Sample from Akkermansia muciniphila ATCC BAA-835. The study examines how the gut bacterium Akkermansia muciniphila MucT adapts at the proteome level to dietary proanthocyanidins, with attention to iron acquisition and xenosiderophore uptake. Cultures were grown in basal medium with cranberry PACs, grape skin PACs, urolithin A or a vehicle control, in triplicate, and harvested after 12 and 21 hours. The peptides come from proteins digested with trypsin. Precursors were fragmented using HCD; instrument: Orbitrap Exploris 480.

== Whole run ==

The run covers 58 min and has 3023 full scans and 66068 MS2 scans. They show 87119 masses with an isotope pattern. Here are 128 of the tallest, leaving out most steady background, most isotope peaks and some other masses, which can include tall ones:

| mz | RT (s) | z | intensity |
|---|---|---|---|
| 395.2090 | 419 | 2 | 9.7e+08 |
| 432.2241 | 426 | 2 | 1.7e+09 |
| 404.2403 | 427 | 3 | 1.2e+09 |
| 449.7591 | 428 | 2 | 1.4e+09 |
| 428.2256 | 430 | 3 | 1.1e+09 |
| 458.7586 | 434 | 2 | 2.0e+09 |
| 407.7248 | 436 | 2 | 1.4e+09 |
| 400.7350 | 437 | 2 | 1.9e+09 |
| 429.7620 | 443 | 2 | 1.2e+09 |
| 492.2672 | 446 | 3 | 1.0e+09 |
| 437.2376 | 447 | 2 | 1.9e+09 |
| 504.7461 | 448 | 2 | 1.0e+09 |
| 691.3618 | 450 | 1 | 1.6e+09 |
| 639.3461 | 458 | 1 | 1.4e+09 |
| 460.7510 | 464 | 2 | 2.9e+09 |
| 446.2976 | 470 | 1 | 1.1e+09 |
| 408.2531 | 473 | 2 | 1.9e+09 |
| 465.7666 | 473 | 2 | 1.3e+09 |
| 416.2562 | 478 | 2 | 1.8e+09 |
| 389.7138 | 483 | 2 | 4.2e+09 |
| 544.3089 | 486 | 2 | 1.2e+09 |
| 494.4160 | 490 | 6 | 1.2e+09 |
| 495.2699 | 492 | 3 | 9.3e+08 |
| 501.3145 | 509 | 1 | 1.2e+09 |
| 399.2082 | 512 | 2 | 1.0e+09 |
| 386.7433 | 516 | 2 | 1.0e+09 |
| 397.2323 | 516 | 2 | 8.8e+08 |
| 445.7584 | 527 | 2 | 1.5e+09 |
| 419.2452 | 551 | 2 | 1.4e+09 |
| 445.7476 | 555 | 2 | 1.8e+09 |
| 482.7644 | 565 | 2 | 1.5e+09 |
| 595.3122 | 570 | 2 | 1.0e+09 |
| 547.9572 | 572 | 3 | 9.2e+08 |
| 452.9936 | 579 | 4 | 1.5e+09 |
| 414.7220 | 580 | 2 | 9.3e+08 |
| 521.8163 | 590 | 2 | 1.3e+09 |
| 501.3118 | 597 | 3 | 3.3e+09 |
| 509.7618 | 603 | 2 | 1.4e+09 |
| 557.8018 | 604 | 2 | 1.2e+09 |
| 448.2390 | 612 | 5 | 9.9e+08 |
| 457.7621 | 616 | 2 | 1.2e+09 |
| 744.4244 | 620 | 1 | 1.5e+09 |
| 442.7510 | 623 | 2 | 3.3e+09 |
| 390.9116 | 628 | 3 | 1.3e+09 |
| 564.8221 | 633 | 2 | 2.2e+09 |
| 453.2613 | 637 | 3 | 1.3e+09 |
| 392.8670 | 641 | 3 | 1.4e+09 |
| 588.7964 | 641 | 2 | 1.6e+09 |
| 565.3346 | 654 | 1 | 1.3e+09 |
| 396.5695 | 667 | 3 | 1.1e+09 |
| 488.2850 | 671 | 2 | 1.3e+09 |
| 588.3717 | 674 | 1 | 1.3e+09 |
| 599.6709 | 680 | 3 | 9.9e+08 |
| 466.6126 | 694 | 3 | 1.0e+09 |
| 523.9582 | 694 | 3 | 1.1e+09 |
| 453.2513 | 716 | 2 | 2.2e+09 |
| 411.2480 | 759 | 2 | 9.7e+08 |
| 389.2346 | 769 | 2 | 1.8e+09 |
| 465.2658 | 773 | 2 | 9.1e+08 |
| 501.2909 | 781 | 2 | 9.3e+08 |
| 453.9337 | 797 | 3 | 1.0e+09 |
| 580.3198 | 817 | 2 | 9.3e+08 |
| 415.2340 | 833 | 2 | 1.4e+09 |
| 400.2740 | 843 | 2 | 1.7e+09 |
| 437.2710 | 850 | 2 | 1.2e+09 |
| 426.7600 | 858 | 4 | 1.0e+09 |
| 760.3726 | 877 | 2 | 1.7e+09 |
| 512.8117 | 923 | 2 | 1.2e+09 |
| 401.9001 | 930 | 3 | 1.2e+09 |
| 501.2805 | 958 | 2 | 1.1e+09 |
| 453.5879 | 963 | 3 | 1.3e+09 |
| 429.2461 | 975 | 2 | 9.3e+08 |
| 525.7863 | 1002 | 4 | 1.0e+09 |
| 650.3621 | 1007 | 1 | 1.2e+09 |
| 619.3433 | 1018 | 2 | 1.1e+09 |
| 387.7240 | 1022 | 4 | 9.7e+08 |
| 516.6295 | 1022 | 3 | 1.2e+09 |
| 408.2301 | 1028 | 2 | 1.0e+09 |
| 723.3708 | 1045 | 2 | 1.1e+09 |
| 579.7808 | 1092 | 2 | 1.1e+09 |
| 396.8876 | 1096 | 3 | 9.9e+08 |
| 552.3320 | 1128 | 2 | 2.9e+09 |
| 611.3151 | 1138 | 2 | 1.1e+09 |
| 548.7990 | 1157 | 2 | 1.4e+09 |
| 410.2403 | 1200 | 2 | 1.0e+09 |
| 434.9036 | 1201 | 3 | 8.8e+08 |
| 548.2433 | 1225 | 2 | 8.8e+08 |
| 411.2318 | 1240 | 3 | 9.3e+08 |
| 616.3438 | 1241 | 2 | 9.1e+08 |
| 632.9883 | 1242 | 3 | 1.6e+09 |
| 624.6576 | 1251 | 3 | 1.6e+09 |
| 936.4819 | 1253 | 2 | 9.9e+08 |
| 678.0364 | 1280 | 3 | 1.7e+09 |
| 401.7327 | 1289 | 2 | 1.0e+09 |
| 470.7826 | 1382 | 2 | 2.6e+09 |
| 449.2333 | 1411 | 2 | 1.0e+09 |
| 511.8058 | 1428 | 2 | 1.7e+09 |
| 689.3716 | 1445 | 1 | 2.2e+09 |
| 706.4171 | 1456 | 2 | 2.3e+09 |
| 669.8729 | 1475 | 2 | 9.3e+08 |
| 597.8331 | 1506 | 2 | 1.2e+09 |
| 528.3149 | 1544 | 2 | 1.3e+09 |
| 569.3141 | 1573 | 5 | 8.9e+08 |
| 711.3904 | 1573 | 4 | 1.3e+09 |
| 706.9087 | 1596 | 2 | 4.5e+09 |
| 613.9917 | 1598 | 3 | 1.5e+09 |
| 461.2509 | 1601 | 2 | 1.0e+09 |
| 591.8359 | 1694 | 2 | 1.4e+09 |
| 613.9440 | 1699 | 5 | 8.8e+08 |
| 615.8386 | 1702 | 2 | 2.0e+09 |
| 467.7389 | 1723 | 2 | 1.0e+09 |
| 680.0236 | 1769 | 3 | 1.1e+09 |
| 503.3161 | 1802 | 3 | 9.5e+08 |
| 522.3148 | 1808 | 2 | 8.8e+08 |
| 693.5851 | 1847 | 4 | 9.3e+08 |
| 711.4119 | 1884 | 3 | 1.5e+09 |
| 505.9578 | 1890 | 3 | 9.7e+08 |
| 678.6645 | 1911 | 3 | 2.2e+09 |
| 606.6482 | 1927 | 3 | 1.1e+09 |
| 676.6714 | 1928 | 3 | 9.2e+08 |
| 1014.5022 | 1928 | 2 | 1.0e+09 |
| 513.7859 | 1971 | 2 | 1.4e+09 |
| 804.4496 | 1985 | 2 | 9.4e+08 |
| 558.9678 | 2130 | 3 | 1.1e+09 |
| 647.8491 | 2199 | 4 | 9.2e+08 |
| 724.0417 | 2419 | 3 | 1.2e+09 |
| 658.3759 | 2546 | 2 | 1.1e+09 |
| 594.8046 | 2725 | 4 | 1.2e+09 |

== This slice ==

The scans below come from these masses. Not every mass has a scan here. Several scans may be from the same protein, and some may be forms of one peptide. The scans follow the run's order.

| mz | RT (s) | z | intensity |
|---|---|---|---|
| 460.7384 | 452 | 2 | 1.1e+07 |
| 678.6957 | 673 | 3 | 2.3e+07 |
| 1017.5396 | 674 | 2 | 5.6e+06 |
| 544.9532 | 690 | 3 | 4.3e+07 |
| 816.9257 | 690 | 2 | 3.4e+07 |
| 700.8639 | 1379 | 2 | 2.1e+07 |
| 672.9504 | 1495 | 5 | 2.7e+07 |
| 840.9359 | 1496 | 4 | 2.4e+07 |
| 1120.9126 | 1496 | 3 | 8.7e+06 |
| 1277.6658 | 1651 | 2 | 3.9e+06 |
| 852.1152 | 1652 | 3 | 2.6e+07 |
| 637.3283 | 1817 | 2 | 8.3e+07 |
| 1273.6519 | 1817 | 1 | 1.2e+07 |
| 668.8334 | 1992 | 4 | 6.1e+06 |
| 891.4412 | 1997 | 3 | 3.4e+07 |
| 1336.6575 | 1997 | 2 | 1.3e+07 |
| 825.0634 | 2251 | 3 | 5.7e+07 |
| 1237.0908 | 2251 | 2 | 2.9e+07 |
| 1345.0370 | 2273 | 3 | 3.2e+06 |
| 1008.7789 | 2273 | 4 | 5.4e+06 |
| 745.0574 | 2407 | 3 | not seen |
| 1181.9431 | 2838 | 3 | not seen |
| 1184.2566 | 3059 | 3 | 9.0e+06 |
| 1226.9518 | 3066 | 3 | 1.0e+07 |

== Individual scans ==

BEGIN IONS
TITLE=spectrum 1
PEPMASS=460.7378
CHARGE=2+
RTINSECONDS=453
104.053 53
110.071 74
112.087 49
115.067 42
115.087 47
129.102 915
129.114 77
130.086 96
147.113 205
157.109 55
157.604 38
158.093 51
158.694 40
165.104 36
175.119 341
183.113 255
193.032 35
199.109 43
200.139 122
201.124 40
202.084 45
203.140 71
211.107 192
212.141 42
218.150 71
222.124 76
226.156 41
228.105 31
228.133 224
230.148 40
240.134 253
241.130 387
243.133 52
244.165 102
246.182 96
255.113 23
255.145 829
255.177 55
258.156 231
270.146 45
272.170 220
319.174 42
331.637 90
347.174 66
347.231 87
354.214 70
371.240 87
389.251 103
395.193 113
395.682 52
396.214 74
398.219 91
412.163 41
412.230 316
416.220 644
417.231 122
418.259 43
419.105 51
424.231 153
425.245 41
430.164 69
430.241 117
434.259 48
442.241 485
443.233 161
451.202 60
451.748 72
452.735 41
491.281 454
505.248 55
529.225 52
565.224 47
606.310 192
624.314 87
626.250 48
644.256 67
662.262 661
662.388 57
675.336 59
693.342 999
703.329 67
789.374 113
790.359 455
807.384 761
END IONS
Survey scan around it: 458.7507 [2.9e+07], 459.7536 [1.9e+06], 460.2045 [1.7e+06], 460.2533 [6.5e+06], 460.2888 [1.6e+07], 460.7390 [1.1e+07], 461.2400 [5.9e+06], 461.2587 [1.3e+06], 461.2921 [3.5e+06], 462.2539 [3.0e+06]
Peaks accounted for: y1 +K at 147.113 | y2 +V at 246.182 | y3 +T at 347.231 | y4 +S at 434.259 | y5 +G at 491.281 | y6 +D at 606.310 | y7 +S at 693.342 | y7^2 at 347.174 | y8 +N at 807.384 | b2 +LN at 228.133 | y1-H2O at 129.102 | y1-NH3 at 130.086 | y4-NH3 at 417.231 | y7-H2O at 675.336 | y8-H2O at 789.374 | y8-NH3 at 790.359 | y8-H2O^2 at 395.193 | y8-NH3^2 at 395.682 | b2-NH3 at 211.107 | a2 at 200.139
What it could be:
* LNSDGSTVK [99%]
Protein: Verru_Chthon cassette protein A (Amuc_0172, B2ULX2)

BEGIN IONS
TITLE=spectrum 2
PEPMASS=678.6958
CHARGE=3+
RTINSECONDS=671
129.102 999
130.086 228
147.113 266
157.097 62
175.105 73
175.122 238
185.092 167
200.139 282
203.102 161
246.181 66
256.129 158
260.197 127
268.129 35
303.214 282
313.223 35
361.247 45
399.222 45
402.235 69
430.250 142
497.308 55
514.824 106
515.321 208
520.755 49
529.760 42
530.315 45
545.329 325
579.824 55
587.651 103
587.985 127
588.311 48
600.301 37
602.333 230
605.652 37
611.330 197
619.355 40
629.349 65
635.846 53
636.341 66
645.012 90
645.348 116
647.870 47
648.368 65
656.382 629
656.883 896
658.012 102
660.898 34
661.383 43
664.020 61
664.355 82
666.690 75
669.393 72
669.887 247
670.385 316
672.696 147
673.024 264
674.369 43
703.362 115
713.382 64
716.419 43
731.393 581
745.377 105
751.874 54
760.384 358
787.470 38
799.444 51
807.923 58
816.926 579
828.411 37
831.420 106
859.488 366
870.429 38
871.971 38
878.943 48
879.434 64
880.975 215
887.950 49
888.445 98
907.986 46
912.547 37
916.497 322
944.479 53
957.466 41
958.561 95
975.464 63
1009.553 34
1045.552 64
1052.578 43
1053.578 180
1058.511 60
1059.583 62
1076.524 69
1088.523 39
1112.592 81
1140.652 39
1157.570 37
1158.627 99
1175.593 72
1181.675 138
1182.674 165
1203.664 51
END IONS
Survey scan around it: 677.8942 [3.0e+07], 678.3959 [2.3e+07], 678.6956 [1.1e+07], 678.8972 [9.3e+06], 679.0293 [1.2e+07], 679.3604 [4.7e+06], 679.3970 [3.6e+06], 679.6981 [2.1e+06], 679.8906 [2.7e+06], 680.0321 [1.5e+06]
Peaks accounted for: y1 +K at 147.113 | y2 +L at 260.197 | y3 +T at 361.247 | y5 +PS at 545.329 | y6 +E at 674.369 | y7 +G at 731.393 | y8 +K at 859.488 | y8^2 at 430.250 | y9 +V at 958.561 | y12 +GST at 1203.664 | y12^2 at 602.333 | y14^2 +SD at 703.362 | y15^2 +N at 760.384 | y16^2 +L at 816.926 | y17^2 +K at 880.975 | y17^3 at 587.651 | y18^2 +A at 916.497 | y18^3 at 611.330 | y19^3 +T at 645.012 | b2 +TT at 203.102 | b4 +AK at 402.235 | b5 +L at 515.321 | b8 +NSD at 831.420 | b9 +G at 888.445 | b10 +S at 975.464 | b11 +T at 1076.524 | b12 +V at 1175.593 | b15^2 +KGE at 745.377 | b18^2 +PST at 887.950 | b19^2 +L at 944.479 | y1-H2O at 129.102 | y1-NH3 at 130.086 | y7-H2O at 713.382 | y15-NH3^2 at 751.874 | y16-H2O^2 at 807.923 | y17-H2O^2 at 871.971 | y18-NH3^2 at 907.986 | b2-H2O at 185.092 | b3-H2O at 256.129 | b5-H2O at 497.308 | b9-H2O at 870.429 | b10-H2O at 957.466 | b11-H2O at 1058.511 | b11-H2O^2 at 529.760 | b12-H2O at 1157.570 | b17-H2O^2 at 828.411 | b18-H2O^2 at 878.943 | b18-NH3^2 at 879.434 | a2 at 175.105 | parent-H2O^3 at 672.696 | parent-NH3^3 at 673.024 | internal PSTL at 399.222 | y17^3+i at 587.985 | y19^3+i at 645.348
What it could be:
* TTAKLNSDGSTVKGEPSTLK [99%]
Protein: Verru_Chthon cassette protein A (Amuc_0172, B2ULX2)
Further peaks fit a co-eluting peptide: AKLEEAGAKVDVK (2+, m/z 679.39): b2 at 200.139 | y2 at 246.181 | b3 at 313.223 | y8 at 787.470 | y10 at 1045.552 | b11 at 1112.592

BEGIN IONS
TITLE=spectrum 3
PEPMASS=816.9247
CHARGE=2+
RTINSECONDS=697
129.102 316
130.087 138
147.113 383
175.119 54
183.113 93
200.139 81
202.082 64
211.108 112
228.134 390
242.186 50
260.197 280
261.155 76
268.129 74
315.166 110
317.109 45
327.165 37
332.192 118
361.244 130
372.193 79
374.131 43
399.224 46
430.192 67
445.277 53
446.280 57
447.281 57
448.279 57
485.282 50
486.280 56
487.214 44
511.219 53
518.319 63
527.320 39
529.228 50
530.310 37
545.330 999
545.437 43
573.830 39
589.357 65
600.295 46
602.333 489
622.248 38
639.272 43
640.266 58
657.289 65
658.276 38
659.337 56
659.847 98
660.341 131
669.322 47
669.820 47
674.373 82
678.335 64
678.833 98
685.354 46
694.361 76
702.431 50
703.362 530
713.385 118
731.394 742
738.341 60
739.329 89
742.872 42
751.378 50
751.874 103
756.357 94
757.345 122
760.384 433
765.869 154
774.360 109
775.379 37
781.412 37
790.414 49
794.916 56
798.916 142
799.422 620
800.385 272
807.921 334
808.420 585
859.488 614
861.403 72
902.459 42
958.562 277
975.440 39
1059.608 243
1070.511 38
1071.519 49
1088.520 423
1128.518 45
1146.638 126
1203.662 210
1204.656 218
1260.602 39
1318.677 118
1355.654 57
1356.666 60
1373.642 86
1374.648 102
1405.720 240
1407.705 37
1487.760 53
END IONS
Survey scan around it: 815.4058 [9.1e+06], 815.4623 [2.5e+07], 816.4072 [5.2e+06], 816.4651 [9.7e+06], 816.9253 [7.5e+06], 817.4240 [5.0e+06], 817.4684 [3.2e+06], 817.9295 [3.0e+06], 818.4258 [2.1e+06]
Against scan 2, this peptide measures about 401.23 Da lighter. The peaks in common include that scan's y6, y7, y8, y9, y12, y12^2, y14^2 and y15^2. Shifted by that mass: scan 2's b8 to 430.192 (b4 here), b9 to 487.214 (b5 here), b12 to 774.360 (b8 here).
Peaks accounted for: y1 +K at 147.113 | y2 +L at 260.197 | y3 +T at 361.244 | y4 +S at 448.279 | y5 +P at 545.330 | y6 +E at 674.373 | y7 +G at 731.394 | y8 +K at 859.488 | y9 +V at 958.562 | y10 +T at 1059.608 | y10^2 at 530.310 | y11 +S at 1146.638 | y12 +G at 1203.662 | y12^2 at 602.333 | y13 +D at 1318.677 | y13^2 at 659.847 | y14 +S at 1405.720 | y14^2 at 703.362 | y15^2 +N at 760.384 | b2 +LN at 228.134 | b3 +S at 315.166 | b4 +D at 430.192 | b5 +G at 487.214 | b8 +STV at 774.360 | b9 +K at 902.459 | b11 +GE at 1088.520 | b14 +PST at 1373.642 | y1-H2O at 129.102 | y1-NH3 at 130.087 | y2-H2O at 242.186 | y5-H2O at 527.320 | y7-H2O at 713.385 | y14-H2O^2 at 694.361 | y15-H2O^2 at 751.378 | y15-NH3^2 at 751.874 | b2-NH3 at 211.108 | b7-H2O at 657.289 | b7-NH3 at 658.276 | b8-H2O at 756.357 | b8-NH3 at 757.345 | b11-H2O at 1070.511 | b14-H2O at 1355.654 | a2 at 200.139 | parent-H2O^2 at 807.921 | parent-NH3^2 at 808.420 | internal NS at 202.082 | internal NSD at 317.109 | internal NSDG at 374.131 | internal PSTL at 399.224 | b11-H2O+i at 1071.519 | y12+i at 1204.656 | b14-H2O+i at 1356.666 | b14+i at 1374.648
What it could be:
* LNSDGSTVKGEPSTLK [99%]
Protein: Verru_Chthon cassette protein A (Amuc_0172, B2ULX2)

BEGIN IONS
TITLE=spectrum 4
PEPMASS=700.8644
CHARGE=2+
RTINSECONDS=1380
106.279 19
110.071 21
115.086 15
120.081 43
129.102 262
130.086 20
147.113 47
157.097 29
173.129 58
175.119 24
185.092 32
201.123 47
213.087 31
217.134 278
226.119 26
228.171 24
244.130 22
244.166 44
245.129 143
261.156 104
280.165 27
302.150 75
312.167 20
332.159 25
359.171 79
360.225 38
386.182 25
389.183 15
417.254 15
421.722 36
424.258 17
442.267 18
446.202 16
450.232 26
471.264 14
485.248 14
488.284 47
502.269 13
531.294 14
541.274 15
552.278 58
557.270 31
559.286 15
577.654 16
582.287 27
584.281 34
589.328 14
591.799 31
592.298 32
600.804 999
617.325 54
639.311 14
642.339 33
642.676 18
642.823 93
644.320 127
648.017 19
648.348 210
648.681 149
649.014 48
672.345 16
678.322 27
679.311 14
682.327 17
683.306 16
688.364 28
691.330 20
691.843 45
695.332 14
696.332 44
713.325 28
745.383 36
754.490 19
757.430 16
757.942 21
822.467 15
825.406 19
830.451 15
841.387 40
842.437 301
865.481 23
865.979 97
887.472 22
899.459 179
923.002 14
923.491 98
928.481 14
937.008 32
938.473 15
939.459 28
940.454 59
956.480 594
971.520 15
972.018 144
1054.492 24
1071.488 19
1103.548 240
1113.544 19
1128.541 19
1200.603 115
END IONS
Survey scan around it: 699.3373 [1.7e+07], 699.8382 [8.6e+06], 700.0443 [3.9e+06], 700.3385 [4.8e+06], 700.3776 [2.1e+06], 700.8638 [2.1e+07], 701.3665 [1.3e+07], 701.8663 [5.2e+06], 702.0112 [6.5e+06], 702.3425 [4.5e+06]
Peaks accounted for: y1 +K at 147.113 | y2 +N at 261.156 | y3 +V at 360.225 | y4 +Q at 488.284 | y5 +E at 617.325 | y6 +A at 688.364 | y7 +G at 745.383 | y8 +P at 842.437 | y8^2 at 421.722 | y9 +G at 899.459 | y9^2 at 450.232 | y10 +G at 956.480 | y11 +F at 1103.548 | y11^2 at 552.278 | y12 +P at 1200.603 | y12^2 at 600.804 | y13^2 +S at 644.320 | b2 +LS at 201.123 | b5 +PFG at 502.269 | b6 +G at 559.286 | y1-H2O at 129.102 | y1-NH3 at 130.086 | y2-NH3 at 244.130 | y8-NH3 at 825.406 | y10-H2O at 938.473 | y10-NH3 at 939.459 | y12-H2O^2 at 591.799 | b3-H2O at 280.165 | b6-H2O at 541.274 | a2 at 173.129 | a6 at 531.294 | internal SP-CO at 157.097 | internal SP at 185.092 | internal PF-CO at 217.134 | internal PGA at 226.119 | internal PF at 245.129 | internal PFG at 302.150 | internal SPF at 332.159 | internal PFGG at 359.171 | internal SPFG at 389.183 | internal PGAEQV at 582.287 | imm. F at 120.081 | y12-H2O^2+i at 592.298
What it could be:
* LSPFGGPGAEQVNK [99%]
Protein: Verru_Chthon cassette protein A (Amuc_0172, B2ULX2)

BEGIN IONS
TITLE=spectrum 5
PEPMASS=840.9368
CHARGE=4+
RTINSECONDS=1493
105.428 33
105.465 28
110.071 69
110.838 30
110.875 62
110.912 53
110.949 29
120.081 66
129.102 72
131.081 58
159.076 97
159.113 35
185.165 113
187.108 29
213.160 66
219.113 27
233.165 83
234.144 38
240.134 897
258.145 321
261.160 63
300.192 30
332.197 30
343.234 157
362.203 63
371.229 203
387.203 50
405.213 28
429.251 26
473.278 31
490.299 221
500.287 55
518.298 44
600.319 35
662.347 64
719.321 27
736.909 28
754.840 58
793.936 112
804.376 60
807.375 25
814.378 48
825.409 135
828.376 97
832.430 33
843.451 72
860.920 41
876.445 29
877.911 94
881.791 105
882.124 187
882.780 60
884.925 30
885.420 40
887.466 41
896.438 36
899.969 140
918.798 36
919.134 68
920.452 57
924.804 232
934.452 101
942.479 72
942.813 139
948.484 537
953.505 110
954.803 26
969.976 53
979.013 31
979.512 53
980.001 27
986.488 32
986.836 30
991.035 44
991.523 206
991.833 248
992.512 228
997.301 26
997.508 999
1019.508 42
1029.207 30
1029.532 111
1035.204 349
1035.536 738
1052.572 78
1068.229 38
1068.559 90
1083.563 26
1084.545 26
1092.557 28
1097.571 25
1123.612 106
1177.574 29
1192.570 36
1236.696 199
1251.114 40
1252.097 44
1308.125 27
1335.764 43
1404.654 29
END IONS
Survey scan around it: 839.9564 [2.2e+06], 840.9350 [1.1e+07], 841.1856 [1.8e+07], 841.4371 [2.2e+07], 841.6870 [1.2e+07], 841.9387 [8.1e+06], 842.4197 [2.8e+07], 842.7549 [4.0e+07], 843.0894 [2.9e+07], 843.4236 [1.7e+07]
Peaks accounted for: y2 +SK at 234.144 | y4 +GA at 362.203 | y5 +K at 490.299 | y7 +GD at 662.347 | y8 +Y at 825.409 | y9 +K at 953.505 | y10 +V at 1052.572 | y11 +A at 1123.612 | y12 +L at 1236.696 | y13 +V at 1335.764 | y14^2 +H at 736.909 | y15^2 +N at 793.936 | y17^2 +PD at 899.969 | y17^3 at 600.319 | y19^2 +GT at 979.013 | y24^3 at 843.451 | y25^3 +D at 881.791 | y26^3 +E at 924.804 | y27^3 +A at 948.484 | y28^3 +F at 997.508 | y29^3 +I at 1035.204 | y30^3 +V at 1068.229 | b2 +AS at 159.076 | b3 +V at 258.145 | b4 +I at 371.229 | b5 +F at 518.298 | b9 at 934.452 | b11 +SR at 1177.574 | b29^3 at 1019.508 | y1-H2O at 129.102 | y5-NH3 at 473.278 | y10-NH3 at 1035.536 | y21-H2O^2 at 1083.563 | b3-H2O at 240.134 | b5-H2O at 500.287 | a2 at 131.081 | a4 at 343.234 | internal SV-CO at 159.113 | internal VI-CO at 185.165 | internal SV at 187.108 | internal VI at 213.160 | internal FA at 219.113 | internal IF-CO at 233.165 | internal IF at 261.160 | internal SVI at 300.192 | internal IFA at 332.197 | imm. H at 110.071 | imm. F at 120.081 | y25^3+i at 882.124 | y19^2+i at 979.512 | y30^3+i at 1068.559
What it could be:
* ASVIFAEDTSRLNGTPDNHVLAVKYGDKGASK [99%]
Protein: Verru_Chthon cassette protein A (Amuc_0172, B2ULX2)

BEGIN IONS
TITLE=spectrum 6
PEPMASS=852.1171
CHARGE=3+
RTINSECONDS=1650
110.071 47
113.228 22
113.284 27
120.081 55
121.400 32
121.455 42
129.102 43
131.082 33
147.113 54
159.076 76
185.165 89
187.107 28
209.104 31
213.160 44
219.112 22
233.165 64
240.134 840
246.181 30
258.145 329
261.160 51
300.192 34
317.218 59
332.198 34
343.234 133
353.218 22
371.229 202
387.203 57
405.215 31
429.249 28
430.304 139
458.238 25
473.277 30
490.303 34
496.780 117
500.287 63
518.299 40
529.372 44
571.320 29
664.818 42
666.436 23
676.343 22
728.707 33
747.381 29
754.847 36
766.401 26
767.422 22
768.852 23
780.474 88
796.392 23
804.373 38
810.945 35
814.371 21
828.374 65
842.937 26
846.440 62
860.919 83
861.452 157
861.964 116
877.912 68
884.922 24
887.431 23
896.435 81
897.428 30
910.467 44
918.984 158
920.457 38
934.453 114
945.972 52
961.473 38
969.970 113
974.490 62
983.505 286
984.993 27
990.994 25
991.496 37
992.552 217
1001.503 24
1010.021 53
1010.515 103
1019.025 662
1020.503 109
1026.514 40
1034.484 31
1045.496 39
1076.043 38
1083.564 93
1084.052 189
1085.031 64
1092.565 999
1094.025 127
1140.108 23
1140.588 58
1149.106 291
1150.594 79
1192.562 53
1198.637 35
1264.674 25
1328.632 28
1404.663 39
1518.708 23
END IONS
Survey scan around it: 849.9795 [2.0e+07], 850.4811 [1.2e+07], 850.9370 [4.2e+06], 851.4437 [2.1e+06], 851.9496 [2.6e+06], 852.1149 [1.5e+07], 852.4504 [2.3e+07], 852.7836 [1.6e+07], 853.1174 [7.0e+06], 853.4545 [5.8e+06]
Relative to scan 5, the neutral mass is about 806.39 Da lighter. Shared peaks include that scan's b2, b3, b4, b5 and b9. Moved by the same mass: that scan's y9 to 147.113 (y1 here), y10 to 246.181 (y2 here), y11 to 317.218 (y3 here), y12 to 430.304 (y4 here), y13 to 529.372 (y5 here).
Peaks accounted for: y1 +K at 147.113 | y2 +V at 246.181 | y3 +A at 317.218 | y4 +L at 430.304 | y5 +V at 529.372 | y6 +H at 666.436 | y7 +N at 780.474 | y9 +PD at 992.552 | y9^2 at 496.780 | y12 +NGT at 1264.674 | y14^2 +RL at 767.422 | y15^2 +S at 810.945 | y17^2 +DT at 918.984 | y18^2 +E at 983.505 | y19^2 +A at 1019.025 | y20^2 +F at 1092.565 | y21^2 +I at 1149.106 | y21^3 at 766.401 | y22^2 +V at 1198.637 | b2 +AS at 159.076 | b3 +V at 258.145 | b4 +I at 371.229 | b5 +F at 518.299 | b9 at 934.453 | y1-H2O at 129.102 | y3-NH3 at 300.192 | y17-NH3^2 at 910.467 | y18-H2O^2 at 974.490 | y19-H2O^2 at 1010.021 | y19-NH3^2 at 1010.515 | y20-H2O^2 at 1083.564 | y20-NH3^2 at 1084.052 | y21-H2O^2 at 1140.108 | y21-NH3^2 at 1140.588 | b3-H2O at 240.134 | b4-H2O at 353.218 | b5-H2O at 500.287 | b6-H2O at 571.320 | a2 at 131.082 | a4 at 343.234 | a5 at 490.303 | parent-NH3^3 at 846.440 | internal VI-CO at 185.165 | internal SV at 187.107 | internal VI at 213.160 | internal FA at 219.112 | internal IF-CO at 233.165 | internal IF at 261.160 | internal IFA at 332.198 | internal PDNHVL at 676.343 | imm. H at 110.071 | imm. F at 120.081
What it could be:
* ASVIFAEDTSRLNGTPDNHVLAVK [99%]
Protein: Verru_Chthon cassette protein A (Amuc_0172, B2ULX2)

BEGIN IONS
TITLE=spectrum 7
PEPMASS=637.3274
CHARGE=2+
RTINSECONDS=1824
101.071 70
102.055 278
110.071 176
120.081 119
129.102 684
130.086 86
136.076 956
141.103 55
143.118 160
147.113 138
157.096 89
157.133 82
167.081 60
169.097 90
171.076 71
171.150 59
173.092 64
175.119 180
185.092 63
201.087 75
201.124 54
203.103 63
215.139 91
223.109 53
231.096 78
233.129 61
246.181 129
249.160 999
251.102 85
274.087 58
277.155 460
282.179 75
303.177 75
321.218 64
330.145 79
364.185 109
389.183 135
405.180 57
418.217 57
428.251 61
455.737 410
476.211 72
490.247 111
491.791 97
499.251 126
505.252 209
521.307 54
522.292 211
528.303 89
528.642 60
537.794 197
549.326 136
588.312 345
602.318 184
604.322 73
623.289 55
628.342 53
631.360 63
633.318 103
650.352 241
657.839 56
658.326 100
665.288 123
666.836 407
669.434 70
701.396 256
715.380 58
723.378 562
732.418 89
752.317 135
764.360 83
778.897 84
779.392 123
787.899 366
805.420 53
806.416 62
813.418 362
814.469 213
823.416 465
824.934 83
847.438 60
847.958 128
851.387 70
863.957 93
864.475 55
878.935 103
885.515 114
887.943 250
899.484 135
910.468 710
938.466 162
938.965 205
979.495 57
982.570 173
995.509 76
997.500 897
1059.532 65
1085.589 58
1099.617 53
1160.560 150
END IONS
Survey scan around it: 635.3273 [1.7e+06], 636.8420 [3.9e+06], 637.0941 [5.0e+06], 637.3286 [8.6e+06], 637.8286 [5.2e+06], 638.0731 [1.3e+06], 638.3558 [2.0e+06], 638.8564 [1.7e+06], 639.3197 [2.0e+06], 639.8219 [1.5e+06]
Peaks accounted for: y1 +K at 147.113 | y2 +V at 246.181 | y4 +FE at 522.292 | y5 +Q at 650.352 | y6 +Y at 813.418 | y7 +P at 910.468 | y7^2 at 455.737 | y8 +S at 997.500 | y8^2 at 499.251 | y9 +Y at 1160.560 | b2 +LY at 277.155 | b3 +S at 364.185 | y1-H2O at 129.102 | y1-NH3 at 130.086 | y8-H2O at 979.495 | y8-H2O^2 at 490.247 | a2 at 249.160 | internal PYQ at 389.183 | internal QFE at 405.180 | internal SPYQ at 476.211 | internal PYQFE at 665.288 | internal PYQFEV at 764.360 | imm. Q at 101.071 | imm. E at 102.055 | imm. F at 120.081 | imm. Y at 136.076
What it could be:
* LYSPYQFEVK [99%]
Protein: Verru_Chthon cassette protein A (Amuc_0172, B2ULX2)

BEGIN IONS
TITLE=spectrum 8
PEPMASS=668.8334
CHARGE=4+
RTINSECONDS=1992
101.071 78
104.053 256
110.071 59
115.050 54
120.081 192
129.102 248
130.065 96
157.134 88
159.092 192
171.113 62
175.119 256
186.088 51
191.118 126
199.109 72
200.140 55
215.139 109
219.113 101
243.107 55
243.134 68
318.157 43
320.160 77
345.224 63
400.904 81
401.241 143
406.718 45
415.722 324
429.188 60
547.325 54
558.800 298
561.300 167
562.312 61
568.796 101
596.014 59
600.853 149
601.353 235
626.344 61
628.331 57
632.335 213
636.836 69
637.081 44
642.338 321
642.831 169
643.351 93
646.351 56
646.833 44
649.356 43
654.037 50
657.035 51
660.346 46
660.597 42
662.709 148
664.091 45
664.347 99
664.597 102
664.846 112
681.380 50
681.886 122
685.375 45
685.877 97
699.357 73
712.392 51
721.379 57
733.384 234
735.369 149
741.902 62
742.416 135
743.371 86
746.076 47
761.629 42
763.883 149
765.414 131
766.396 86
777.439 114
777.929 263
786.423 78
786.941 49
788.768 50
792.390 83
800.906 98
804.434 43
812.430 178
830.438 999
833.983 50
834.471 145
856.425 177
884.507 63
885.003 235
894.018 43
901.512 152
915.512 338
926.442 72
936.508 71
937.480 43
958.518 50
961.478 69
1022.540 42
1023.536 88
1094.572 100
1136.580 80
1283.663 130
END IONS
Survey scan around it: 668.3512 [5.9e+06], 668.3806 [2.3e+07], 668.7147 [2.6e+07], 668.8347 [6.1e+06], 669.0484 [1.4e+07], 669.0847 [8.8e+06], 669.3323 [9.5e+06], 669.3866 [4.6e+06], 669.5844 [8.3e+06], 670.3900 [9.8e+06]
Peaks accounted for: y1 +R at 175.119 | y3 +LG at 345.224 | y5 +SE at 561.300 | y6 +A at 632.335 | y7 +T at 733.384 | y8 +P at 830.438 | y8^2 at 415.722 | y9 +M at 961.478 | b2 +AK at 200.140 | b8 at 926.442 | b10 +PL at 1136.580 | b10^2 at 568.796 | b11 +F at 1283.663 | b11^2 at 642.338 | b12^2 +W at 735.369 | b13^2 +G at 763.883 | b14^2 +G at 792.390 | b15^2 +Q at 856.425 | y8-H2O at 812.430 | y8-H2O^2 at 406.718 | internal GGQ at 243.107 | internal WGGQ at 429.188 | imm. Q at 101.071 | imm. M at 104.053 | imm. H at 110.071 | imm. F at 120.081 | imm. W at 159.092
What it could be:
* AKTWQHSSPLFWGGQMPTASELGR [99%]
Protein: Verru_Chthon cassette protein A (Amuc_0172, B2ULX2)

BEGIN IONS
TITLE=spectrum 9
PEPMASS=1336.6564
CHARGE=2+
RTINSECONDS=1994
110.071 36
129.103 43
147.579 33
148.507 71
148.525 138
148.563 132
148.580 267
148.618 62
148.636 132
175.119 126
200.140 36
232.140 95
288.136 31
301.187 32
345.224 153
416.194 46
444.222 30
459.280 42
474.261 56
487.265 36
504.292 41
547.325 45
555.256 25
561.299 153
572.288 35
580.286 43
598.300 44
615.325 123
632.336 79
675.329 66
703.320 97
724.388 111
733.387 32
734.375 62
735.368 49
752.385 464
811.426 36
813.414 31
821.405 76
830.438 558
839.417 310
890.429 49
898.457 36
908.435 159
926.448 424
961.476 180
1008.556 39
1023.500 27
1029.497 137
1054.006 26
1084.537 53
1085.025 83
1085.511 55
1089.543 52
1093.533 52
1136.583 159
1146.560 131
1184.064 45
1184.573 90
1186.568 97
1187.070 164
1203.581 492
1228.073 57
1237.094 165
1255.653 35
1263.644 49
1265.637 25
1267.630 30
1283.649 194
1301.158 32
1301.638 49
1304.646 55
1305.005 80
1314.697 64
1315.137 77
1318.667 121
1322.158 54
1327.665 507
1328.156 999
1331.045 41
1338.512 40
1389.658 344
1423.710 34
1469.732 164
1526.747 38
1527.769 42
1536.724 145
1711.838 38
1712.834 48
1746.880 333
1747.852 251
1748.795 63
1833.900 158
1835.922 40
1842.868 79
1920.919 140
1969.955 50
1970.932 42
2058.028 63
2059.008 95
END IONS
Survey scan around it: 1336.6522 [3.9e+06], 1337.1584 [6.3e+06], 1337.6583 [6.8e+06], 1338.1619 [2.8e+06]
The same neutral mass as scan 8, at another charge and at about the same time. Shared peaks include scan 8's b12^2, y1, y3, y5, y6, y7, y8 and y9.
Peaks accounted for: y1 +R at 175.119 | y2 +G at 232.140 | y3 +L at 345.224 | y4 +E at 474.261 | y5 +S at 561.299 | y6 +A at 632.336 | y7 +T at 733.387 | y8 +P at 830.438 | y9 +M at 961.476 | y10 +Q at 1089.543 | y11 +G at 1146.560 | y12 +G at 1203.581 | y13 +W at 1389.658 | y14 +F at 1536.724 | y16 +PL at 1746.880 | y17 +S at 1833.900 | y18 +S at 1920.919 | y19^2 +H at 1029.497 | y20^2 +Q at 1093.533 | y21^2 +W at 1186.568 | y22^2 +T at 1237.094 | b2 +AK at 200.140 | b3 +T at 301.187 | b4 +W at 487.265 | b5 +Q at 615.325 | b6 +H at 752.385 | b7 +S at 839.417 | b8 +S at 926.448 | b9 +P at 1023.500 | b10 +L at 1136.583 | b11 +F at 1283.649 | b12 +W at 1469.732 | b12^2 at 735.368 | b13 +G at 1526.747 | b15 +GQ at 1711.838 | b16 +M at 1842.868 | y8-NH3 at 813.414 | y20-NH3^2 at 1085.025 | y22-H2O^2 at 1228.073 | b5-NH3 at 598.300 | b6-H2O at 734.375 | b7-H2O at 821.405 | b8-H2O at 908.435 | b11-H2O at 1265.637 | a6 at 724.388 | a7 at 811.426 | a8 at 898.457 | a11 at 1255.653 | parent-H2O^2 at 1327.665 | parent-NH3^2 at 1328.156 | internal TW at 288.136 | internal TWQ at 416.194 | imm. H at 110.071 | y21^2+i at 1187.070 | b15+i at 1712.834
What it could be:
* AKTWQHSSPLFWGGQMPTASELGR [99%]
Protein: Verru_Chthon cassette protein A (Amuc_0172, B2ULX2)

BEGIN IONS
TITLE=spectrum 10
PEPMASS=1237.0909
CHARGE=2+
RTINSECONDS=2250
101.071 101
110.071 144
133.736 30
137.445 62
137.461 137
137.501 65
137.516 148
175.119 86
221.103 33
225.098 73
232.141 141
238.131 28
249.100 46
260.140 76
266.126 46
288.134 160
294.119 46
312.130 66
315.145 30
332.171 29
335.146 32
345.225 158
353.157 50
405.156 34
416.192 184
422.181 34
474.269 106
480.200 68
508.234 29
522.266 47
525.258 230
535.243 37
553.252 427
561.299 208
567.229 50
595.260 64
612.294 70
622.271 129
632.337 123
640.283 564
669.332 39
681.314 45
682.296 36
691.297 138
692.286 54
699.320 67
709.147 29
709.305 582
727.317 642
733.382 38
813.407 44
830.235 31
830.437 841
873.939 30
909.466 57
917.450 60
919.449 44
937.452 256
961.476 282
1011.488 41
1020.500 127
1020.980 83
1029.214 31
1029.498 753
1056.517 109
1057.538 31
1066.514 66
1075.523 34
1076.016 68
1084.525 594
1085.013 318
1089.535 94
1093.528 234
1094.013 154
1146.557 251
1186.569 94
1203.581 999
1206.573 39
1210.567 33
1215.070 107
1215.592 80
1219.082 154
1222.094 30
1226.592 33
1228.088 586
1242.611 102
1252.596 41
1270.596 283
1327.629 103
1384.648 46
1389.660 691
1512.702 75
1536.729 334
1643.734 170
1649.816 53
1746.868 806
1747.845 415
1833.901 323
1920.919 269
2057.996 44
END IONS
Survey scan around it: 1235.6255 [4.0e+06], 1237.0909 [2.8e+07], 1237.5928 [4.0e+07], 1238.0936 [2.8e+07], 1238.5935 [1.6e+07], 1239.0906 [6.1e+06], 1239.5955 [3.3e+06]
Relative to scan 9, this peptide measures about 199.13 Da lighter. Shared peaks include scan 9's y13, y14, y16, y17, y18, y19^2, y20^2 and y21^2. Shifted by that mass: that scan's b4 to 288.134 (b2 here), b5 to 416.192 (b3 here), b6 to 553.252 (b4 here), b7 to 640.283 (b5 here), b8 to 727.317 (b6 here).
Peaks accounted for: y1 +R at 175.119 | y2 +G at 232.141 | y3 +L at 345.225 | y4 +E at 474.269 | y5 +S at 561.299 | y6 +A at 632.337 | y7 +T at 733.382 | y8 +P at 830.437 | y9 +M at 961.476 | y10 +Q at 1089.535 | y11 +G at 1146.557 | y12 +G at 1203.581 | y13 +W at 1389.660 | y14 +F at 1536.729 | y15 +L at 1649.816 | y16 +P at 1746.868 | y16^2 at 873.939 | y17 +S at 1833.901 | y17^2 at 917.450 | y18 +S at 1920.919 | y19 +H at 2057.996 | y19^2 at 1029.498 | y20^2 +Q at 1093.528 | y21^2 +W at 1186.569 | b2 +TW at 288.134 | b3 +Q at 416.192 | b4 +H at 553.252 | b5 +S at 640.283 | b6 +S at 727.317 | b8 +PL at 937.452 | b9 +F at 1084.525 | b10 +W at 1270.596 | b11 +G at 1327.629 | b12 +G at 1384.648 | b13 +Q at 1512.702 | b14 +M at 1643.734 | y8-NH3 at 813.407 | y19-H2O^2 at 1020.500 | y19-NH3^2 at 1020.980 | y20-NH3^2 at 1085.013 | b4-H2O at 535.243 | b5-H2O at 622.271 | b6-H2O at 709.305 | b8-H2O at 919.449 | b9-H2O at 1066.514 | b10-H2O at 1252.596 | a2 at 260.140 | a4 at 525.258 | a5 at 612.294 | a6 at 699.320 | a10 at 1242.611 | parent-H2O^2 at 1228.088 | internal HS at 225.098 | internal QH-CO at 238.131 | internal QH at 266.126 | internal HSS-H2O at 294.119 | internal HSS at 312.130 | internal WQ at 315.145 | internal QHS-H2O at 335.146 | internal QHS at 353.157 | imm. Q at 101.071 | imm. H at 110.071
What it could be:
* TWQHSSPLFWGGQMPTASELGR [99%]
Protein: Verru_Chthon cassette protein A (Amuc_0172, B2ULX2)

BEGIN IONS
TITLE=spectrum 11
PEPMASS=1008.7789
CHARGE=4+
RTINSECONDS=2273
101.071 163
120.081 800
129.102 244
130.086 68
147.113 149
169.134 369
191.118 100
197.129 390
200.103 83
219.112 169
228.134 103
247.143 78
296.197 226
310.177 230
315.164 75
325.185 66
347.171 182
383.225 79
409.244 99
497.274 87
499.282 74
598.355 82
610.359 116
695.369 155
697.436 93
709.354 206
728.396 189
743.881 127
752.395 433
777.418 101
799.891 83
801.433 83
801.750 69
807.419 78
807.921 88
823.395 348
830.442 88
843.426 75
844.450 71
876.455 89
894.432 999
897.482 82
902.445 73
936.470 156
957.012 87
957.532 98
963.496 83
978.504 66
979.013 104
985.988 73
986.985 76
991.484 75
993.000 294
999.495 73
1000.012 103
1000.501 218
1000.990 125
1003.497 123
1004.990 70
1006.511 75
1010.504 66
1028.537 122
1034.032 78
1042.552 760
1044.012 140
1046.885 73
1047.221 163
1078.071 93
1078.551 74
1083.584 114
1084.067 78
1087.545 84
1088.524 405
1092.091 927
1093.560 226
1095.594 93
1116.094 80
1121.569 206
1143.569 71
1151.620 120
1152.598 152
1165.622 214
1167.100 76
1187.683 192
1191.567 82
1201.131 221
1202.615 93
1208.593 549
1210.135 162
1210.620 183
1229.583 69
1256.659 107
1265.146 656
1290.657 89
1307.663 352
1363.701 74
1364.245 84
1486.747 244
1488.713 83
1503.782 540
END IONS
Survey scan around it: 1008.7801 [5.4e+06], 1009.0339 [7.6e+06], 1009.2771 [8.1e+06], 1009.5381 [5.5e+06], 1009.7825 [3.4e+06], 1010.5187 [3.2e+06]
Compared with scan 3, this peptide measures about 2399.25 Da heavier. Recurring here: scan 3's b2, b3, b9, b11 and y1.
Peaks accounted for: y1 +K at 147.113 | y2 +Y at 310.177 | y3 +V at 409.244 | y6 +GNE at 709.354 | y7 +N at 823.395 | y8 +A at 894.432 | y10 +NI at 1121.569 | y11 +S at 1208.593 | y12 +V at 1307.663 | y14 +PV at 1503.782 | y14^2 at 752.395 | b2 +LN at 228.134 | b3 +S at 315.164 | b9 at 902.445 | b11 +GE at 1088.524 | b15 at 1486.747 | b15^2 at 743.881 | b16^2 +K at 807.921 | b17^2 +A at 843.426 | b19^2 +GE at 936.470 | b20^2 +I at 993.000 | b21^2 +V at 1042.552 | b21^3 at 695.369 | b22^2 +V at 1092.091 | b22^3 at 728.396 | b23^2 +F at 1165.622 | b23^3 at 777.418 | b24^2 +A at 1201.131 | b25^2 +Q at 1265.146 | b31^3 at 1046.885 | y1-H2O at 129.102 | y1-NH3 at 130.086 | y11-NH3 at 1191.567 | y12-NH3 at 1290.657 | y15-H2O^2 at 807.419 | b21-NH3^2 at 1034.032 | b22-NH3^2 at 1083.584 | b25-NH3^2 at 1256.659 | internal PV-CO at 169.134 | internal FA-CO at 191.118 | internal PV at 197.129 | internal AQ at 200.103 | internal FA at 219.112 | internal VF at 247.143 | internal PVV at 296.197 | internal QPV at 325.185 | internal FAQ at 347.171 | internal PVVSN at 497.274 | internal PSTLKA at 598.355 | internal PVVSNI at 610.359 | imm. Q at 101.071 | imm. F at 120.081 | b31^3+i at 1047.221
What it could be:
* LNSDGSTVKGEPSTLKAGEIVVFAQPVVSNIANGNEVYK [99%]
Protein: Verru_Chthon cassette protein A (Amuc_0172, B2ULX2)

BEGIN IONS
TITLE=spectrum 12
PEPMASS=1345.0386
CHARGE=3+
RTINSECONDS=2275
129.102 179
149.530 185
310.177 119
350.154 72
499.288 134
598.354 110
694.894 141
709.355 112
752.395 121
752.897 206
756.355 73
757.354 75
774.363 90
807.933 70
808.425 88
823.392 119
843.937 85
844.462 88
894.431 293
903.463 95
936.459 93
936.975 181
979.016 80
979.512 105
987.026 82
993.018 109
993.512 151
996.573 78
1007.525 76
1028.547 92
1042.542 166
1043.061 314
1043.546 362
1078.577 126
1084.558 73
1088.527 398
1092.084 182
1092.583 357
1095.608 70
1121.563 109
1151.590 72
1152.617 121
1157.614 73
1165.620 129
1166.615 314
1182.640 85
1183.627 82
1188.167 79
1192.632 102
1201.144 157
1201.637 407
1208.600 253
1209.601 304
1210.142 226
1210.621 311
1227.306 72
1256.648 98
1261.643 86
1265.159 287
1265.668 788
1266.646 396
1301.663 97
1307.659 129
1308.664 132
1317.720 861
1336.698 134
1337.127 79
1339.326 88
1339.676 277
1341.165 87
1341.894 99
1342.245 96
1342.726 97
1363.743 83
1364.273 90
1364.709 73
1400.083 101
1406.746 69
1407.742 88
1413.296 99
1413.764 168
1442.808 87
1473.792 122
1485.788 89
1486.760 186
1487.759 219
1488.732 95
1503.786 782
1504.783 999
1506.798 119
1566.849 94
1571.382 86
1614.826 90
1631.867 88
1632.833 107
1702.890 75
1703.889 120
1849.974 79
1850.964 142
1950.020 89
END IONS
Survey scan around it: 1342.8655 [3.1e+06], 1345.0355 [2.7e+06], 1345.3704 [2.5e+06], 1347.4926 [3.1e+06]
Peaks accounted for: y2 +YK at 310.177 | y6 at 709.355 | y7 +N at 823.392 | y8 +A at 894.431 | y9 +I at 1007.525 | y10 +N at 1121.563 | y11 +S at 1208.600 | y12 +V at 1307.659 | y13 +V at 1406.746 | y14 +P at 1503.786 | y14^2 at 752.395 | y15 +Q at 1631.867 | y16 +A at 1702.890 | y17 +F at 1849.974 | b8 at 774.363 | b11 +KGE at 1088.527 | b15 at 1486.760 | b16 +K at 1614.826 | b16^2 at 807.933 | b19^2 +AGE at 936.459 | b20^2 +I at 993.018 | b21^2 +V at 1042.542 | b22^2 +V at 1092.084 | b23^2 +F at 1165.620 | b24^2 +A at 1201.144 | b25^2 +Q at 1265.159 | y1-H2O at 129.102 | y14-H2O at 1485.788 | y36-NH3^2 at 1850.964 | b8-H2O at 756.355 | b24-NH3^2 at 1192.632 | b25-NH3^2 at 1256.648 | b30-NH3^2 at 1504.783 | internal PSTLKA at 598.354 | y14^2+i at 752.897 | b8-H2O+i at 757.354 | b20^2+i at 993.512 | b22^2+i at 1092.583 | b24^2+i at 1201.637 | y11+i at 1209.601 | b25^2+i at 1265.668 | y12+i at 1308.664 | y13+i at 1407.742 | b15+i at 1487.759 | y16+i at 1703.889
What it could be:
* LNSDGSTVKGEPSTLKAGEIVVFAQPVVSNIANGNEVYK isolated at M+1 [60%]
* LNSDGSTVKGEPSTLKAGEIVVFAQ(deam)PVVSNIANGNEVYK [30%]
Protein: Verru_Chthon cassette protein A (Amuc_0172, B2ULX2)

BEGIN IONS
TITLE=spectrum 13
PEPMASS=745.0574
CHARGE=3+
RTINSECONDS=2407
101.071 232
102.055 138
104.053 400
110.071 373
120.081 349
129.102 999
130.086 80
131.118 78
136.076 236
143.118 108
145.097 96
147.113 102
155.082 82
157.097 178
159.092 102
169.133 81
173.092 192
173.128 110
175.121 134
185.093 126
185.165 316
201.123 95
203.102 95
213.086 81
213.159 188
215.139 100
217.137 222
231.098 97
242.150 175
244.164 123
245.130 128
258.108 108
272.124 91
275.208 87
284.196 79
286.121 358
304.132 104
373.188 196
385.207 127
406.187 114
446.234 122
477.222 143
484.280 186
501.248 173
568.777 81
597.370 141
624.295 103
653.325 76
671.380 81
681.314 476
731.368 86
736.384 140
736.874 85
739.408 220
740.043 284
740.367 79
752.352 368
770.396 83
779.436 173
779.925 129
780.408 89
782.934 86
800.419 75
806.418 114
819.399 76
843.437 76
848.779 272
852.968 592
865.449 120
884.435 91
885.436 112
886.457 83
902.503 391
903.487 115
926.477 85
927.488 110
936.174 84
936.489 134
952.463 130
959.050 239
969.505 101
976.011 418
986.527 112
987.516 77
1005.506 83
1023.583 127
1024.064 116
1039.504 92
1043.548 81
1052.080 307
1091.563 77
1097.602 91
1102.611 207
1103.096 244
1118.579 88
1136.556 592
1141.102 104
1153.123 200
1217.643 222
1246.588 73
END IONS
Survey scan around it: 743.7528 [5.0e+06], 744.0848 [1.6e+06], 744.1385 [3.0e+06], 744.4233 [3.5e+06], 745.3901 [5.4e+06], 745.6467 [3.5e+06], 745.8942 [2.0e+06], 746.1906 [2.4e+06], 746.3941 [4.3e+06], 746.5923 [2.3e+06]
Peaks accounted for: y1 +R at 175.121 | y3 +GC(pam) at 406.187 | y4 +A at 477.222 | y5 +F at 624.295 | y6 +G at 681.314 | y7 +A at 752.352 | y8 +L at 865.449 | y9 +S at 952.463 | y10 +S at 1039.504 | y11 +P at 1136.556 | y11^2 at 568.777 | b2 +IV at 213.159 | b3 +A at 284.196 | b5 +AE at 484.280 | b6 +L at 597.370 | b10 at 1097.602 | y5-NH3^2 at 304.132 | y12-H2O at 1246.588 | a2 at 185.165 | internal VAA at 242.150 | internal AAE at 272.124 | internal PFQ at 373.188 | internal AAEL at 385.207 | internal PFQQ at 501.248 | imm. Q at 101.071 | imm. E at 102.055 | imm. F at 120.081
What it could be:
* IVAAELPFQQPSSLAGFAGC(pam)R [75%]
* something unlisted [25%]
Protein: Verru_Chthon cassette protein A (Amuc_0172, B2ULX2), if the peptide is right

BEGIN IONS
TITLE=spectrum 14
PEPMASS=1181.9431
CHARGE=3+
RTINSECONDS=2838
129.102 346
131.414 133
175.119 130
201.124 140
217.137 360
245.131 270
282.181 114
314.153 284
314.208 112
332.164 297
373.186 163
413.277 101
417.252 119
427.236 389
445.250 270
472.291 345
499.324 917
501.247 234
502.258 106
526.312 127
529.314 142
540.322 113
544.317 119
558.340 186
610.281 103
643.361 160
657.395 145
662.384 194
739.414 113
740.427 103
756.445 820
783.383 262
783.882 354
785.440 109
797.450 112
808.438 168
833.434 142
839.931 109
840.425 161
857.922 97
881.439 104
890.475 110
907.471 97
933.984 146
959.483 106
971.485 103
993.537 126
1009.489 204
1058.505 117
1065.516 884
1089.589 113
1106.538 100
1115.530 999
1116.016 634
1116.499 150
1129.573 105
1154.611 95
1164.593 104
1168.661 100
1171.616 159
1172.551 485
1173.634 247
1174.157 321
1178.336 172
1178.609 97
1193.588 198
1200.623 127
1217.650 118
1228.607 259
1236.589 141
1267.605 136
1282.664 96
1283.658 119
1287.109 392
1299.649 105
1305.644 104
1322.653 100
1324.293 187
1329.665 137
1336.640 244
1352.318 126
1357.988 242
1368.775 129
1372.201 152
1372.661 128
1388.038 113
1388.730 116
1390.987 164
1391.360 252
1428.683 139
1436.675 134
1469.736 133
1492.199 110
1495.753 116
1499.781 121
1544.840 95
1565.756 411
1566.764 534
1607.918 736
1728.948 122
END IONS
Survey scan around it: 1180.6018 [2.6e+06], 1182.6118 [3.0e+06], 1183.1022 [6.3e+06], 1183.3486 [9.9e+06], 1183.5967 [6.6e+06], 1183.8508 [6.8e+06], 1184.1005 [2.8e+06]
Peaks accounted for: y1 +R at 175.119 | y6 at 610.281 | y9 +SLA at 881.439 | y11 +PS at 1065.516 | y12 +Q at 1193.588 | y15 +PFQ at 1565.756 | y15^2 at 783.383 | y16^2 +L at 839.931 | b2 +LS at 201.124 | b4 +PF at 445.250 | b5 +G at 502.258 | y26-NH3^2 at 1372.201 | b4-H2O at 427.236 | b13-H2O at 1236.589 | a4 at 417.252 | y15^2+i at 783.882 | y15+i at 1566.764
What it could be:
* LSPFGGPGAEQVNKIVAAELPFQQPSSLAGFAGCR [90%]
Protein: Verru_Chthon cassette protein A (Amuc_0172, B2ULX2)
Further peaks fit a co-eluting peptide: VGLKMNLPAASLNGLVEALPSLR (2+, m/z 1182.18): y4 at 472.291 | b6 at 643.361 | b7 at 756.445 | y16 at 1607.918

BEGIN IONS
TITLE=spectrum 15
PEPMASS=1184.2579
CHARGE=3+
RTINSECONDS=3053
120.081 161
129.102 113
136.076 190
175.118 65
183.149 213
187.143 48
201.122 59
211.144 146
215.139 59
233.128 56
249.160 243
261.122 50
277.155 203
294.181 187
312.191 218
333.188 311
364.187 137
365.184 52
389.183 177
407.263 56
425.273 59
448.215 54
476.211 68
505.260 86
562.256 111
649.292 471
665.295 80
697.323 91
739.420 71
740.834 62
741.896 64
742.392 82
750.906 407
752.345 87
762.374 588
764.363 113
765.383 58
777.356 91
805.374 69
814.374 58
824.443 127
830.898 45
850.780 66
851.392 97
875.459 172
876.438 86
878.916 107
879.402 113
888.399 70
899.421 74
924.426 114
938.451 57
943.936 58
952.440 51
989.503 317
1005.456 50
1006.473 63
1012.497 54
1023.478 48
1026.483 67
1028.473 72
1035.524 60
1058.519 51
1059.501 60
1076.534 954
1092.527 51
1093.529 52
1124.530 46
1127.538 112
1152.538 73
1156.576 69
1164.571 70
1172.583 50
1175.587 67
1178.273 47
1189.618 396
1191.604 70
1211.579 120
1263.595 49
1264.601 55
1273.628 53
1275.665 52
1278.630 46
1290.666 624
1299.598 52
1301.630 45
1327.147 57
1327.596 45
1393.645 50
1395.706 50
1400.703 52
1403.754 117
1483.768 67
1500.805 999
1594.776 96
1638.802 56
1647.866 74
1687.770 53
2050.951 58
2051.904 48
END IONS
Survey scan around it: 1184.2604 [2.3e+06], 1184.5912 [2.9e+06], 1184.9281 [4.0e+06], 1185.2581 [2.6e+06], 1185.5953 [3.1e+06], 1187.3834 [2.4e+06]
Peaks accounted for: y1 +R at 175.118 | y3 +GT at 333.188 | y4 +D at 448.215 | y5 +N at 562.256 | y6 +S at 649.292 | y7 +L at 762.374 | y8 +I at 875.459 | y9 +N at 989.503 | y10 +S at 1076.534 | y11 +I at 1189.618 | y12 +T at 1290.666 | y13 +I at 1403.754 | y14 +P at 1500.805 | y14^2 at 750.906 | y15 +F at 1647.866 | y15^2 at 824.443 | b2 +LY at 277.155 | b3 +S at 364.187 | b8 at 1028.473 | b9 +V at 1127.538 | b15^2 at 878.916 | b16^2 +F at 952.440 | b17 +F at 2050.951 | y10-H2O at 1058.519 | y10-NH3 at 1059.501 | y11-NH3 at 1172.583 | y12-NH3 at 1273.628 | y14-NH3 at 1483.768 | y14-H2O^2 at 741.896 | y14-NH3^2 at 742.392 | b16-NH3^2 at 943.936 | a2 at 249.160 | internal PI-CO at 183.149 | internal IT-CO at 187.143 | internal IS at 201.122 | internal PI at 211.144 | internal IT at 215.139 | internal PY-CO at 233.128 | internal PY at 261.122 | internal PIT-H2O at 294.181 | internal PIT at 312.191 | internal PYQ at 389.183 | internal PITI at 425.273 | internal SPYQ at 476.211 | internal PYQFE at 665.295 | internal PYQFEV at 764.363 | imm. F at 120.081 | imm. Y at 136.076
What it could be:
* LYSPYQFEVKNANSDFFPITISNILSNDGTR [99%]
Protein: Verru_Chthon cassette protein A (Amuc_0172, B2ULX2)

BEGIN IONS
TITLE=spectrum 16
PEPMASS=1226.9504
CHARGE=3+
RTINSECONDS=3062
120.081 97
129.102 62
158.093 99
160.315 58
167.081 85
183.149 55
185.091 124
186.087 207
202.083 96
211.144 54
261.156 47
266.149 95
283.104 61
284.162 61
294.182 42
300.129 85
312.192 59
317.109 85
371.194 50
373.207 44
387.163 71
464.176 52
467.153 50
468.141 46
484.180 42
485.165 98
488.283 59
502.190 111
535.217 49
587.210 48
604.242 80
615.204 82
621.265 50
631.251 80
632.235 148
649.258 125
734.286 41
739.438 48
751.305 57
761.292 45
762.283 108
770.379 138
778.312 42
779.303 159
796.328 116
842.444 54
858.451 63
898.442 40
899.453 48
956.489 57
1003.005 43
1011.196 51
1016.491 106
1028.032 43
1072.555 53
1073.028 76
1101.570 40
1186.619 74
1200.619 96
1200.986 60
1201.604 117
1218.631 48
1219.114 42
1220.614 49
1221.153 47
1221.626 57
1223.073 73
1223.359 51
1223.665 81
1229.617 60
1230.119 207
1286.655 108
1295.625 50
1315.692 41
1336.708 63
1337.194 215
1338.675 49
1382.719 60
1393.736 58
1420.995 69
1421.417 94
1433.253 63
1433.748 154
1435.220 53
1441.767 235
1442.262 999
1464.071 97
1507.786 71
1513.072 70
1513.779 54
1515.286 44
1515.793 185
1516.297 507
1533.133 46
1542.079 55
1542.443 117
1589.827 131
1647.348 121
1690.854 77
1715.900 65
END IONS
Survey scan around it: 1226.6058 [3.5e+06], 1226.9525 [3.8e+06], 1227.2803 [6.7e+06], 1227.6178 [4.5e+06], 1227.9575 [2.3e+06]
Relative to scan 4, this peptide measures about 2278.12 Da heavier. The peaks in common include scan 4's y2, y4, y8, y9, y10 and y12.
Peaks accounted for: y2 +NK at 261.156 | y4 +QV at 488.283 | y8 at 842.444 | y9 +G at 899.453 | y10 +G at 956.489 | y12 +PF at 1200.619 | y20^2 at 1016.491 | y21^2 +L at 1073.028 | y23^2 +NI at 1186.619 | y24^2 +S at 1230.119 | y25^2 +I at 1286.655 | y26^2 +T at 1337.194 | y27^2 +I at 1393.736 | y28^2 +P at 1442.262 | y29^2 +F at 1515.793 | b2 +NA at 186.087 | b3 +N at 300.129 | b4 +S at 387.163 | b5 +D at 502.190 | b6 +F at 649.258 | b7 +F at 796.328 | b11 at 1220.614 | y1-H2O at 129.102 | y14-H2O at 1382.719 | y28-H2O^2 at 1433.253 | y28-NH3^2 at 1433.748 | b3-NH3 at 283.104 | b5-H2O at 484.180 | b5-NH3 at 485.165 | b6-H2O at 631.251 | b6-NH3 at 632.235 | b7-H2O at 778.312 | b7-NH3 at 779.303 | a2 at 158.093 | a6 at 621.265 | internal SP-H2O at 167.081 | internal PI-CO at 183.149 | internal SP at 185.091 | internal NS at 202.083 | internal PI at 211.144 | internal PIT-H2O at 294.182 | internal PIT at 312.192 | internal NSD at 317.109 | internal NSDF at 464.176 | imm. F at 120.081 | b11+i at 1221.626 | y29^2+i at 1516.297
What it could be:
* NANSDFFPITISNILSN(deam)DGTRLSPFGGPGAEQVNK [60%]
* NANSDFFPITISN(deam)ILSNDGTRLSPFGGPGAEQVNK [5%]
* something unlisted [35%]
Protein: Verru_Chthon cassette protein A (Amuc_0172, B2ULX2), if the peptide is right

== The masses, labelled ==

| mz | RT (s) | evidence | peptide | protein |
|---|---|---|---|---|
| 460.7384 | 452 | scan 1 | LNSDGSTVK | Verru_Chthon cassette protein A (B2ULX2) |
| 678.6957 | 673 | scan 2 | TTAKLNSDGSTVKGEPSTLK | Verru_Chthon cassette protein A (B2ULX2) |
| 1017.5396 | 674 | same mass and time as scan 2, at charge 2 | TTAKLNSDGSTVKGEPSTLK | Verru_Chthon cassette protein A (B2ULX2) |
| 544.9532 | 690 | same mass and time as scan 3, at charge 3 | LNSDGSTVKGEPSTLK | Verru_Chthon cassette protein A (B2ULX2) |
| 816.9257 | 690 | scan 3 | LNSDGSTVKGEPSTLK | Verru_Chthon cassette protein A (B2ULX2) |
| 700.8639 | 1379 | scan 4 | LSPFGGPGAEQVNK | Verru_Chthon cassette protein A (B2ULX2) |
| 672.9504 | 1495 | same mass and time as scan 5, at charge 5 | ASVIFAEDTSRLNGTPDNHVLAVKYGDKGASK | Verru_Chthon cassette protein A (B2ULX2) |
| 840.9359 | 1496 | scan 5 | ASVIFAEDTSRLNGTPDNHVLAVKYGDKGASK | Verru_Chthon cassette protein A (B2ULX2) |
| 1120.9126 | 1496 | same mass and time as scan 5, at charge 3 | ASVIFAEDTSRLNGTPDNHVLAVKYGDKGASK | Verru_Chthon cassette protein A (B2ULX2) |
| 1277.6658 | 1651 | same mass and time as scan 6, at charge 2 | ASVIFAEDTSRLNGTPDNHVLAVK | Verru_Chthon cassette protein A (B2ULX2) |
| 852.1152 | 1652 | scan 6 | ASVIFAEDTSRLNGTPDNHVLAVK | Verru_Chthon cassette protein A (B2ULX2) |
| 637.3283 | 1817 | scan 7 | LYSPYQFEVK | Verru_Chthon cassette protein A (B2ULX2) |
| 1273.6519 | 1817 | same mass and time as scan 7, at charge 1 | LYSPYQFEVK | Verru_Chthon cassette protein A (B2ULX2) |
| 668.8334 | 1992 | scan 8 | AKTWQHSSPLFWGGQMPTASELGR | Verru_Chthon cassette protein A (B2ULX2) |
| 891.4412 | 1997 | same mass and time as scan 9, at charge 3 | AKTWQHSSPLFWGGQMPTASELGR | Verru_Chthon cassette protein A (B2ULX2) |
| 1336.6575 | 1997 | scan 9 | AKTWQHSSPLFWGGQMPTASELGR | Verru_Chthon cassette protein A (B2ULX2) |
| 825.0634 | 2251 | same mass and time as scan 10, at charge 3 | TWQHSSPLFWGGQMPTASELGR | Verru_Chthon cassette protein A (B2ULX2) |
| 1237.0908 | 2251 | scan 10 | TWQHSSPLFWGGQMPTASELGR | Verru_Chthon cassette protein A (B2ULX2) |
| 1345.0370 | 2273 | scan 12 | LNSDGSTVKGEPSTLKAGEIVVFAQPVVSNIANGNEVYK isolated at M+1 (uncertain) | Verru_Chthon cassette protein A (B2ULX2) |
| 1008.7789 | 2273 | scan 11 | LNSDGSTVKGEPSTLKAGEIVVFAQPVVSNIANGNEVYK | Verru_Chthon cassette protein A (B2ULX2) |
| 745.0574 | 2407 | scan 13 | IVAAELPFQQPSSLAGFAGC(pam)R (uncertain) | Verru_Chthon cassette protein A (B2ULX2), if the peptide is right |
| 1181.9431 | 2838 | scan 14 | LSPFGGPGAEQVNKIVAAELPFQQPSSLAGFAGCR | Verru_Chthon cassette protein A (B2ULX2) |
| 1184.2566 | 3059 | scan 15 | LYSPYQFEVKNANSDFFPITISNILSNDGTR | Verru_Chthon cassette protein A (B2ULX2) |
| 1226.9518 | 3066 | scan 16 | NANSDFFPITISNILSN(deam)DGTRLSPFGGPGAEQVNK (uncertain) | Verru_Chthon cassette protein A (B2ULX2), if the peptide is right |

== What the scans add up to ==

- Scans 1, 2, 3, 4, 5, 6, 7, 8, 9, 10, 11, 12, 14 and 15: 12 peptides of Verru_Chthon cassette protein A (Amuc_0172, B2ULX2). These scans cover residues 543-585, 640-671 and 787-876 of its 1299 residues. Scans 13 and 16 may belong here too.